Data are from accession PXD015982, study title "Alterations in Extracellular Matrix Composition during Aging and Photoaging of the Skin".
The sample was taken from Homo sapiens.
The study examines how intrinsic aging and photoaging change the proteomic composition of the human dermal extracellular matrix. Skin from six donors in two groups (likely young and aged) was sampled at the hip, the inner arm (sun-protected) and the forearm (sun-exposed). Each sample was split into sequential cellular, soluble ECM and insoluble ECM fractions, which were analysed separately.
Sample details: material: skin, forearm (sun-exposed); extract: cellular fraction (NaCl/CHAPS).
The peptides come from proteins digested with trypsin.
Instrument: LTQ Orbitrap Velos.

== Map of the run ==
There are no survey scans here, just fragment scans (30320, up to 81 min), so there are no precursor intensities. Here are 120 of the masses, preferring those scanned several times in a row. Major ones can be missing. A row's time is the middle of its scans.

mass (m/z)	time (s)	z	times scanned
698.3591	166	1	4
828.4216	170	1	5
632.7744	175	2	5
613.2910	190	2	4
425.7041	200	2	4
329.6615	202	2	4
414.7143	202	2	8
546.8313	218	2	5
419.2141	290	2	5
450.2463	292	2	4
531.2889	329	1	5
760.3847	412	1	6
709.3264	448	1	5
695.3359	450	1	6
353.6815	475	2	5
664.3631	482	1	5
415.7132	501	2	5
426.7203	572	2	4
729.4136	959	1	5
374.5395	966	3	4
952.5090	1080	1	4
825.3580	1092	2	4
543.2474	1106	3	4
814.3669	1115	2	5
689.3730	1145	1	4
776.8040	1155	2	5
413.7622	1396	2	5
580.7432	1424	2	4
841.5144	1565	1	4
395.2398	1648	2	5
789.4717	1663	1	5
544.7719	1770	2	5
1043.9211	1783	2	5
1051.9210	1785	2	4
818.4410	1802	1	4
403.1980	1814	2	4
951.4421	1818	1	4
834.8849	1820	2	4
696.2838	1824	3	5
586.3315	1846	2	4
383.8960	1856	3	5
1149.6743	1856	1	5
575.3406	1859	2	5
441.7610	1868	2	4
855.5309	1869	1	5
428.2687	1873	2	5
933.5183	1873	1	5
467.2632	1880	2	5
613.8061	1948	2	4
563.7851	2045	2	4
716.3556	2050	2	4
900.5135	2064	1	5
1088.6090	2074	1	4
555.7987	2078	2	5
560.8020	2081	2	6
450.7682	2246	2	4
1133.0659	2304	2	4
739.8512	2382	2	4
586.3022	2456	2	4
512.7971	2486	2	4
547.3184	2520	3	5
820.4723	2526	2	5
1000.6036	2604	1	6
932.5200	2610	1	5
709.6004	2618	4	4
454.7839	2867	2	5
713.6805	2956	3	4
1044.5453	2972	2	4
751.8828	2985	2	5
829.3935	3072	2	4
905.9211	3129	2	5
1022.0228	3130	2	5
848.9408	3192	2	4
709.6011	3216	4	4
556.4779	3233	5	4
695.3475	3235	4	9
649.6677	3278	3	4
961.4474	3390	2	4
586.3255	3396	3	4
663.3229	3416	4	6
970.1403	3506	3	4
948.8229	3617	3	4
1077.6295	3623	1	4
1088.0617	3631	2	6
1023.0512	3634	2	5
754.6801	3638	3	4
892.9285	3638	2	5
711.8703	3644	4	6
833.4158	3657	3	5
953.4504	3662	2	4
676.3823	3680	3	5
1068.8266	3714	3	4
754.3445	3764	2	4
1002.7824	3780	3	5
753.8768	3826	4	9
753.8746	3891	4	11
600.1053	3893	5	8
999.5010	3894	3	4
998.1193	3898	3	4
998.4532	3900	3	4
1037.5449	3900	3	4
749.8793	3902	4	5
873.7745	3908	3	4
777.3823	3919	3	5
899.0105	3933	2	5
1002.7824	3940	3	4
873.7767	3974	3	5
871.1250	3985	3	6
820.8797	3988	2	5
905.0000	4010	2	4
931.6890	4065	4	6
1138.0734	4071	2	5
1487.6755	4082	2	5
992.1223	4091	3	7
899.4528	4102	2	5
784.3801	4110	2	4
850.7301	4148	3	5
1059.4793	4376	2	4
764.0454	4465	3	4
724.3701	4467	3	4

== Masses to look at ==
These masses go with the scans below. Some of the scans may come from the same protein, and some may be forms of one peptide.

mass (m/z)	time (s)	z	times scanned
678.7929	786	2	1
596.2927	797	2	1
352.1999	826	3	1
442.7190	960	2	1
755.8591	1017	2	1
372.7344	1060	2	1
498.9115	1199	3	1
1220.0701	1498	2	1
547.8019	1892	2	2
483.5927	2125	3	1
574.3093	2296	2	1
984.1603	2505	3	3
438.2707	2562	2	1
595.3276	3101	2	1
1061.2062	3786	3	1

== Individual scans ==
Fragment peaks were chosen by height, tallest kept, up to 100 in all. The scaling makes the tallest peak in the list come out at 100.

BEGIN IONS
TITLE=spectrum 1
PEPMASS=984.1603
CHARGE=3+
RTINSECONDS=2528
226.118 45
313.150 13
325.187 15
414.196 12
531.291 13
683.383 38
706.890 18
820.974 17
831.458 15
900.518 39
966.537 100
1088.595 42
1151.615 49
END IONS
Assignments: 683.383 = y7, 966.537 = y10 +P[+15.9949]GL, 1151.615 = y13 +GGA, 313.150 = b4, 226.118 = GPA internal, 325.187 = GPIG internal, 414.196 = P[+15.9949]GDK internal
First choice: GPTGPIGPP[+15.9949]GPAGQP[+15.9949]GDKGEGGAP[+15.9949]GLP[+15.9949]GIAGPR
Assignment confidence: 0.25

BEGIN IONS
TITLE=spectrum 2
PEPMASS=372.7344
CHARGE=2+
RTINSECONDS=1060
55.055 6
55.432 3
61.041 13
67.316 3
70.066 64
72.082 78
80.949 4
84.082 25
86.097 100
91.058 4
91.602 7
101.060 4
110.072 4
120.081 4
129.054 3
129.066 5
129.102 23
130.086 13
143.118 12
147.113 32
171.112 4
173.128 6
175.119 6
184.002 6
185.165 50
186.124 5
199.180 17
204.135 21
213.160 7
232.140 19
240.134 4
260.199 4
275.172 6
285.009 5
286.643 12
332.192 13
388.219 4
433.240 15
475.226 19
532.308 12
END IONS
Assignments: 147.113 = y1 +K, 204.135 = y2 +G, 275.172 = y3 +A, 332.192 = y4 +G, 433.240 = y5 +T, 532.308 = y6 +V, 213.160 = b2 +VL, 129.102 = y1-H2O, 130.086 = y1-NH3, 186.124 = y2-H2O, 185.165 = a2, 129.066 = GA internal, 72.082 = imm(V), 84.082 = imm(K-NH3), 86.097 = imm(L/I)
First choice: VLVTGAGK
Assignment confidence: 0.99

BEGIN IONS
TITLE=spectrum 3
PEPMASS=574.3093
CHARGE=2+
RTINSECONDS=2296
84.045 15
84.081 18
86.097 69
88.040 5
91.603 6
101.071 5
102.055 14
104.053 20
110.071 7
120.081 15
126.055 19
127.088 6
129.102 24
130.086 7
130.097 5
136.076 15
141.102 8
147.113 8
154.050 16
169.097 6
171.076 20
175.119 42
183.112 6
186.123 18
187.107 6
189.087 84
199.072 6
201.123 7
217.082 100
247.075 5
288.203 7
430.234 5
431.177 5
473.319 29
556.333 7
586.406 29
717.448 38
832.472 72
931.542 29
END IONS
Assignments: 175.119 = y1 +R, 288.203 = y2 +I, 473.319 = y3 +K[+57.0215], 586.406 = y4 +L, 717.448 = y5 +M, 832.472 = y6 +D, 931.542 = y7 +V, 217.082 = b2 +SE, 431.177 = b4 +VD, 199.072 = b2-H2O, 189.087 = a2, 247.075 = DM internal, 84.045 = imm(E-H2O), 86.097 = imm(L/I), 88.040 = imm(D), 102.055 = imm(E), 104.053 = imm(M)
First choice: SEVDMLK[+57.0215]IR
Assignment confidence: 0.90

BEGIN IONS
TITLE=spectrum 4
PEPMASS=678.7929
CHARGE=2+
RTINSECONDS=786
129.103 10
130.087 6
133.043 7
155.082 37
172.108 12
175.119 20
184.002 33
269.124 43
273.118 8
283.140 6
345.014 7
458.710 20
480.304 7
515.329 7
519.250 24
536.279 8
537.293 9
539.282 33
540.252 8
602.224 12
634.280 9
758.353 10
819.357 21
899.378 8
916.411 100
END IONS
Assignments: 175.119 = y1 +R, 519.250 = y4 +SQE, 634.280 = y5 +D, 819.357 = y7 +GQ, 916.411 = y8 +P, 458.710 = y8²⁺, 899.378 = y8-NH3, 155.082 = PG internal, 269.124 = PGN internal, 283.140 = PGQ internal
First choice: GDPGNPGQDSQER
Assignment confidence: 0.90

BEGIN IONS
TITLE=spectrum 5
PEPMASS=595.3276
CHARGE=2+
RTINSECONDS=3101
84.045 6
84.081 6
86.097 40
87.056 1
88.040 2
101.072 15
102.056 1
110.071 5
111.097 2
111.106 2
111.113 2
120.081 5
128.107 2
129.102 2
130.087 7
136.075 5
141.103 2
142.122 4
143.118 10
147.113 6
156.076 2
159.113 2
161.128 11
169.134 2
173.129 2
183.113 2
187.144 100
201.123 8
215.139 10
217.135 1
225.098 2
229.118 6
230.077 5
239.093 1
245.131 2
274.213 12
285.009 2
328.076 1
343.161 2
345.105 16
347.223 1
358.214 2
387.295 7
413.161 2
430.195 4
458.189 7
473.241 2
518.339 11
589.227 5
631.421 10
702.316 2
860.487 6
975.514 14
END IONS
Assignments: none made
First choice: not identified

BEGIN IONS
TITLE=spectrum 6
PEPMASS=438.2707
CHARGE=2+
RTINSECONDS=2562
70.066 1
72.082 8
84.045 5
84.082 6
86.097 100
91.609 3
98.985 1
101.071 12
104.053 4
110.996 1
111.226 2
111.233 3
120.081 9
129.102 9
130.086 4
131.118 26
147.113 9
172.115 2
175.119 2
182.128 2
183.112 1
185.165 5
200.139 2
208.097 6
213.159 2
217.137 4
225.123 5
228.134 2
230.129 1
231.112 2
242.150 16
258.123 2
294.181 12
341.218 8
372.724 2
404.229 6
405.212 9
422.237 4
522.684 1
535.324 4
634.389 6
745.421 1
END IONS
Assignments: 147.113 = y1 +K, 294.181 = y2 +F, 422.237 = y3 +Q, 535.324 = y4 +I, 634.389 = y5 +V, 242.150 = b2 +LQ, 341.218 = b3 +V, 129.102 = y1-H2O, 130.086 = y1-NH3, 404.229 = y3-H2O, 405.212 = y3-NH3, 745.421 = y6-NH3, 225.123 = b2-NH3, 185.165 = VI-CO internal, 200.139 = QV-CO internal, 213.159 = VI internal, 228.134 = QV internal, 72.082 = imm(V), 84.045 = imm(Q-NH3), 84.082 = imm(K-NH3), 86.097 = imm(L/I), 101.071 = imm(Q), 120.081 = imm(F)
First choice: LQVIQFK
Assignment confidence: 0.99

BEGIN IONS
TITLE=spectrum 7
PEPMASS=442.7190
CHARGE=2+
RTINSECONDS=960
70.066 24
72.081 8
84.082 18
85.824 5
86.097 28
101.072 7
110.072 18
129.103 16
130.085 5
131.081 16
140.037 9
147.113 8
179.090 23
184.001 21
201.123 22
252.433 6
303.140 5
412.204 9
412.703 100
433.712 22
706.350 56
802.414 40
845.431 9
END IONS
Assignments: none made
First choice: none found

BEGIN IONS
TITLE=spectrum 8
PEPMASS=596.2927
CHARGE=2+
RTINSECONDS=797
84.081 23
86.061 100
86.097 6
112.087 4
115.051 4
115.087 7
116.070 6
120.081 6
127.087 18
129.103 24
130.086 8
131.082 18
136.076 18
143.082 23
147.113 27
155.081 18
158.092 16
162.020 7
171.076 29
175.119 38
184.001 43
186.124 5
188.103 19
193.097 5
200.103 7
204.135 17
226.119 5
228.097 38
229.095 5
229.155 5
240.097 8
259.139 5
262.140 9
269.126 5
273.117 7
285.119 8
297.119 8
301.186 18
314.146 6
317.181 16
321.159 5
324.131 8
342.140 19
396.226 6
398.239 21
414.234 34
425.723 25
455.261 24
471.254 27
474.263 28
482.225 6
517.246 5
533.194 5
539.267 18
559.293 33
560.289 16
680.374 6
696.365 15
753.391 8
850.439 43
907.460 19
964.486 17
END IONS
Assignments: 147.113 = y1 +K, 204.135 = y2 +G, 317.181 = y3 +P[+15.9949], 414.234 = y4 +P, 471.254 = y5 +G, 696.365 = y7 +PQ, 753.391 = y8 +G, 850.439 = y9 +P, 425.723 = y9²⁺, 907.460 = y10 +G, 964.486 = y11 +G, 539.267 = y12²⁺ +P[+15.9949], 115.051 = b2 +GG, 228.097 = b3 +P[+15.9949], 285.119 = b4 +G, 342.140 = b5 +G, 129.103 = y1-H2O, 130.086 = y1-NH3, 186.124 = y2-H2O, 396.226 = y4-H2O, 324.131 = b5-H2O, 200.103 = a3, 314.146 = a5, 269.126 = GGPG internal, 84.081 = imm(K-NH3)
First choice: GGP[+15.9949]GGPGPQGPP[+15.9949]GK
Assignment confidence: 0.65

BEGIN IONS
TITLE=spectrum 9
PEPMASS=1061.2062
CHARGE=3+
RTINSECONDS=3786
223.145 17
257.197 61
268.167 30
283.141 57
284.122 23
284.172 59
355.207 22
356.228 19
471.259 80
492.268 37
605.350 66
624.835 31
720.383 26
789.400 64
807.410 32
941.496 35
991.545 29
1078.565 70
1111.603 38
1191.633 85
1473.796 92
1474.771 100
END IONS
Assignments: 284.172 = y2 +HK, 355.207 = y3 +A, 492.268 = y4 +H, 605.350 = y5 +L, 720.383 = y6 +D, 807.410 = y7 +S, 991.545 = y9 +AL, 1078.565 = y10 +S, 1191.633 = y11 +L, 1473.796 = y14 +PNA, 356.228 = b3 +K[+57.0215]VA, 471.259 = b4 +D, 941.496 = b9, 1111.603 = b11 +VA, 624.835 = b12²⁺ +H, 789.400 = b15²⁺ +VDD, 268.167 = b2-NH3, 257.197 = a2, 283.141 = PNA internal
First choice: K[+57.0215]VADALTNAVAHVDDMPNALSALSDLHAHK
Assignment confidence: 0.35
Runners-up: [+57.0215]-KVADALTNAVAHVDDMPNALSALSDLHAHK [0.35]

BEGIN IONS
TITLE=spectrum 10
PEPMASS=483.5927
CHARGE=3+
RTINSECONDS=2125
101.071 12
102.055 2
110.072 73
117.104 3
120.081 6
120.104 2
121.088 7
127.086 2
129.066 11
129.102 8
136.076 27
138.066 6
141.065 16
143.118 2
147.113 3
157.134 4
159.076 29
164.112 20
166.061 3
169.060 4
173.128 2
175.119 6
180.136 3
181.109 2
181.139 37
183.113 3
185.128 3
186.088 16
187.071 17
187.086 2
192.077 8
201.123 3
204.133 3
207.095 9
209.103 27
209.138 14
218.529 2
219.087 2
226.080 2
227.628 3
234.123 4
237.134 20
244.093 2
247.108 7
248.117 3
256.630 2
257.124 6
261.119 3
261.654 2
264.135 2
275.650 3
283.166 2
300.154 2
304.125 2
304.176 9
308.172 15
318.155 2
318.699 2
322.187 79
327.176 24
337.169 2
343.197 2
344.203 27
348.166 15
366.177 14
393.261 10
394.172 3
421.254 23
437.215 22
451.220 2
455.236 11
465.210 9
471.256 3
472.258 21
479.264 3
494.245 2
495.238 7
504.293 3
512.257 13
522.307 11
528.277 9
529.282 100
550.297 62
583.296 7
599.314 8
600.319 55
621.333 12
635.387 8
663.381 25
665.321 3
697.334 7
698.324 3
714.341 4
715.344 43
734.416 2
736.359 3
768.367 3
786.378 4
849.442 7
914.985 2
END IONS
Assignments: 181.139 = y1 +R[+6.0201], 344.203 = y2 +Y, 472.258 = y3 +Q, 529.282 = y4 +G, 600.319 = y5 +A, 715.344 = y6 +D, 786.378 = y7 +A, 185.128 = b2 +IA, 322.187 = b3 +H, 421.254 = b4 +V, 550.297 = b5 +E, 275.650 = b5²⁺, 663.381 = b6 +L, 734.416 = b7 +A, 849.442 = b8 +D, 164.112 = y1-NH3, 327.176 = y2-NH3, 455.236 = y3-NH3, 512.257 = y4-NH3, 256.630 = y4-NH3²⁺, 583.296 = y5-NH3, 697.334 = y6-H2O, 698.324 = y6-NH3, 768.367 = y7-H2O, 304.176 = b3-H2O, 157.134 = a2, 393.261 = a4, 635.387 = a6, 129.066 = AG internal, 159.076 = AD-CO internal, 181.109 = AH-CO internal, 186.088 = GQ internal, 187.071 = AD internal, 209.103 = AH internal, 209.138 = HV-CO internal, 237.134 = HV internal, 244.093 = DAG internal, 257.124 = AGQ internal, 300.154 = LAD internal, 308.172 = AHV internal, 348.166 = HVE-H2O internal, 366.177 = HVE internal, 437.215 = AHVE internal, 101.071 = imm(Q), 102.055 = imm(E), 110.072 = imm(H), 136.076 = imm(Y)
First choice: IAHVELADAGQYR[+6.0201]
Assignment confidence: 0.99

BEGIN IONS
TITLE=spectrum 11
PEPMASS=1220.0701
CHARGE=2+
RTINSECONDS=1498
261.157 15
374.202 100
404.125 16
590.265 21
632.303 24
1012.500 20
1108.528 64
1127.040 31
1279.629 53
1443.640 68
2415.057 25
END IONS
Assignments: 261.157 = y3 +GGK, 374.202 = y4 +P[+15.9949], 632.303 = y7 +NGS, 1012.500 = y11, 1279.629 = y14 +PP[+15.9949]G, 1127.040 = y25²⁺
First choice: GEP[+15.9949]GPQGHAGAQGPP[+15.9949]GPP[+15.9949]GINGSP[+15.9949]GGK
Assignment confidence: 0.30

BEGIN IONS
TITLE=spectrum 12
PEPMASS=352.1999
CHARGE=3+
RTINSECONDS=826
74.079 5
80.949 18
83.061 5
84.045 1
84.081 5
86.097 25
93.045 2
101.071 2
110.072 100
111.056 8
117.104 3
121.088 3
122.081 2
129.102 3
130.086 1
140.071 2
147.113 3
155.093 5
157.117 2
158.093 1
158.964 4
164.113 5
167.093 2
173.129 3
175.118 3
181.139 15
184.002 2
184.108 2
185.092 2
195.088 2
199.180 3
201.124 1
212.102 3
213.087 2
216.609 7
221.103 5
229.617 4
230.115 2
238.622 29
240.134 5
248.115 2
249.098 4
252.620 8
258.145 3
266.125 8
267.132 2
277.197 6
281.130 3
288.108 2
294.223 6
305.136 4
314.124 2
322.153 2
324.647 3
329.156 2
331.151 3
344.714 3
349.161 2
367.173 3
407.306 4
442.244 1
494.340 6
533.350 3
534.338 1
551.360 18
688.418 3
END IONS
Assignments: 181.139 = y1 +R[+6.0201], 294.223 = y2 +L, 407.306 = y3 +L, 494.340 = y4 +S, 551.360 = y5 +G, 688.418 = y6 +H, 344.714 = y6²⁺, 266.125 = b2 +HQ, 367.173 = b3 +T, 252.620 = b4²⁺ +H, 281.130 = b5²⁺ +G, 324.647 = b6²⁺ +S, 164.113 = y1-NH3, 277.197 = y2-NH3, 533.350 = y5-H2O, 534.338 = y5-NH3, 248.115 = b2-H2O, 249.098 = b2-NH3, 349.161 = b3-H2O, 167.093 = HG-CO internal, 173.129 = SL-CO internal, 195.088 = HG internal, 201.124 = SL internal, 212.102 = QT-H2O internal, 230.115 = QT internal, 240.134 = GSL-H2O internal, 258.145 = GSL internal, 84.045 = imm(Q-NH3), 86.097 = imm(L/I), 101.071 = imm(Q), 110.072 = imm(H)
First choice: HQTHGSLLR[+6.0201]
Assignment confidence: 0.99

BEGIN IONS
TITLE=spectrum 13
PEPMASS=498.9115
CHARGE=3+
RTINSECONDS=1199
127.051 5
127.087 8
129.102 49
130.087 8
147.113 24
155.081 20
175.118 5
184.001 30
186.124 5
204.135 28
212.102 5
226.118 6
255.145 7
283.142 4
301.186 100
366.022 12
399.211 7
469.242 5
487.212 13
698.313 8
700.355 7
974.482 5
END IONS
Assignments: 147.113 = y1 +K, 204.135 = y2 +G, 301.186 = y3 +P, 700.355 = y8, 399.211 = y9²⁺ +P, 487.212 = b5, 698.313 = b8 +PGG, 129.102 = y1-H2O, 130.087 = y1-NH3, 186.124 = y2-H2O, 283.142 = b3-H2O, 127.087 = PG-CO internal, 155.081 = PG internal, 212.102 = PGG internal, 226.118 = PGA internal
First choice: GDKGEPGGPGADGVPGK
Assignment confidence: 0.90

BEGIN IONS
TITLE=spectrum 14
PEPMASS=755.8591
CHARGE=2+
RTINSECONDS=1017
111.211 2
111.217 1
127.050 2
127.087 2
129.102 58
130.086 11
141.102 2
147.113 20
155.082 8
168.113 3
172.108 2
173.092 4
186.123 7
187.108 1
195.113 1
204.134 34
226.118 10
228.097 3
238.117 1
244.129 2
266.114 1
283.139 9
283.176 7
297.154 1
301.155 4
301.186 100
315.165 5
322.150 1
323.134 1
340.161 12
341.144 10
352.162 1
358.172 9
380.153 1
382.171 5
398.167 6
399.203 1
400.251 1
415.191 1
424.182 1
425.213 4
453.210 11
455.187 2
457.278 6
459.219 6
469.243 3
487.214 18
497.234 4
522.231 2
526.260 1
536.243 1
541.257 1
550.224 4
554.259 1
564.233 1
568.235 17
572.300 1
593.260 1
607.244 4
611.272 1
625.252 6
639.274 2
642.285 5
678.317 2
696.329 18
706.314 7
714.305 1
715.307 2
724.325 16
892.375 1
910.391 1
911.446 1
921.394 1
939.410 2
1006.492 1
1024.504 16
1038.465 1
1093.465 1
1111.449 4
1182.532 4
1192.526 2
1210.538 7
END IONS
Compared with scan 13, this peptide measures about 15.99 Da heavier. The peaks in common include that scan's b5, y1, y2 and y3. Moved by the same mass: scan 13's b8 to 714.305.
Assignments: 147.113 = y1 +K, 204.134 = y2 +G, 301.186 = y3 +P, 400.251 = y4 +V, 457.278 = y5 +G, 572.300 = y6 +D, 911.446 = y11, 1024.504 = y12 +P[+15.9949], 301.155 = b3 +GDK, 358.172 = b4 +G, 487.214 = b5 +E, 714.305 = b8 +P[+15.9949]GG, 939.410 = b11 +PGA, 1111.449 = b13 +DG, 1210.538 = b14 +V, 129.102 = y1-H2O, 130.086 = y1-NH3, 186.123 = y2-H2O, 187.108 = y2-NH3, 283.176 = y3-H2O, 1006.492 = y12-H2O, 283.139 = b3-H2O, 340.161 = b4-H2O, 341.144 = b4-NH3, 639.274 = b7-H2O, 921.394 = b11-H2O, 1093.465 = b13-H2O, 1192.526 = b14-H2O, 459.219 = a5, 1182.532 = a14, 127.087 = GP-CO internal, 155.082 = GP internal, 226.118 = PGA internal, 228.097 = P[+15.9949]GG internal, 244.129 = DK internal, 297.154 = KGE-H2O internal, 315.165 = KGE internal, 382.171 = P[+15.9949]GGPG internal, 398.167 = PGADG internal, 453.210 = P[+15.9949]GGPGA internal, 497.234 = PGADGV internal
First choice: GDKGEP[+15.9949]GGPGADGVPGK
Assignment confidence: 0.90

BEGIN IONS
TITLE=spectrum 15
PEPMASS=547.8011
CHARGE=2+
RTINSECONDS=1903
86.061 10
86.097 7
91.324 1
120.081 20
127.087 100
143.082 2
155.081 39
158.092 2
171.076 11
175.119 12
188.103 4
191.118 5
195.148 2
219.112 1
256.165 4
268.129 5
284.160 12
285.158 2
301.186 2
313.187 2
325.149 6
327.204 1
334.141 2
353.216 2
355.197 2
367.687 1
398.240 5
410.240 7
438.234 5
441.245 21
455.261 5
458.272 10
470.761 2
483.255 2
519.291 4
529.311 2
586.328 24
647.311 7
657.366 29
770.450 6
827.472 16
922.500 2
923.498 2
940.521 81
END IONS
Assignments: 175.119 = y1 +R, 458.272 = y4 +P[+15.9949]GL, 529.311 = y5 +A, 586.328 = y6 +G, 657.366 = y7 +A, 770.450 = y8 +L, 827.472 = y9 +G, 940.521 = y10 +P[+15.9949], 470.761 = y10²⁺, 519.291 = y11²⁺ +P, 155.081 = b2 +GP, 268.129 = b3 +P[+15.9949], 325.149 = b4 +G, 438.234 = b5 +L, 158.092 = y1-NH3, 441.245 = y4-NH3, 285.158 = y6-NH3²⁺, 923.498 = y10-NH3, 127.087 = a2, 410.240 = a5, 143.082 = P[+15.9949]G-CO internal, 171.076 = P[+15.9949]G internal, 284.160 = P[+15.9949]GL internal, 313.187 = LAGA internal, 355.197 = P[+15.9949]GLA internal, 483.255 = P[+15.9949]GLAGA internal, 86.097 = imm(L/I)
First choice: GPP[+15.9949]GLAGAP[+15.9949]GLR
Assignment confidence: 0.75

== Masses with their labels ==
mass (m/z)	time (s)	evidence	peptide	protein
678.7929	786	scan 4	GDPGNPGQDSQER	COL6A3
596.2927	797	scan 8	GGP[+15.9949]GGPGPQGPP[+15.9949]GK (uncertain)	COL3A1, if the peptide is right
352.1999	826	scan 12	HQTHGSLLR[+6.0201]	HSPG2
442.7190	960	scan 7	unknown	-
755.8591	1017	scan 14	GDKGEP[+15.9949]GGPGADGVPGK	COL3A1
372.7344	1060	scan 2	VLVTGAGK	DCXR
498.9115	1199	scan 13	GDKGEPGGPGADGVPGK	COL3A1
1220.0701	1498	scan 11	GEP[+15.9949]GPQGHAGAQGPP[+15.9949]GPP[+15.9949]GINGSP[+15.9949]GGK (only a guess)	COL3A1, if the peptide is right
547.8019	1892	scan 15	GPP[+15.9949]GLAGAP[+15.9949]GLR (uncertain)	COL3A1, if the peptide is right
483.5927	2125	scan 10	IAHVELADAGQYR[+6.0201]	HSPG2
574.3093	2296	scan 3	SEVDMLK[+57.0215]IR	ANXA2 (or a close relative)
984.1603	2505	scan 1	GPTGPIGPP[+15.9949]GPAGQP[+15.9949]GDKGEGGAP[+15.9949]GLP[+15.9949]GIAGPR (only a guess)	COL3A1, if the peptide is right
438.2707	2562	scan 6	LQVIQFK	ACADS
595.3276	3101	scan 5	unknown	-
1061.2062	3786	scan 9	K[+57.0215]VADALTNAVAHVDDMPNALSALSDLHAHK (only a guess)	HBA1 (or a close relative), if the peptide is right

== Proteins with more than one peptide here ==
- Scans 10 and 12: 2 peptides of Basement membrane-specific heparan sulfate proteoglycan core protein (HSPG2, P98160). These scans cover residues 2196-2204 and 3542-3554 of its 4391 residues.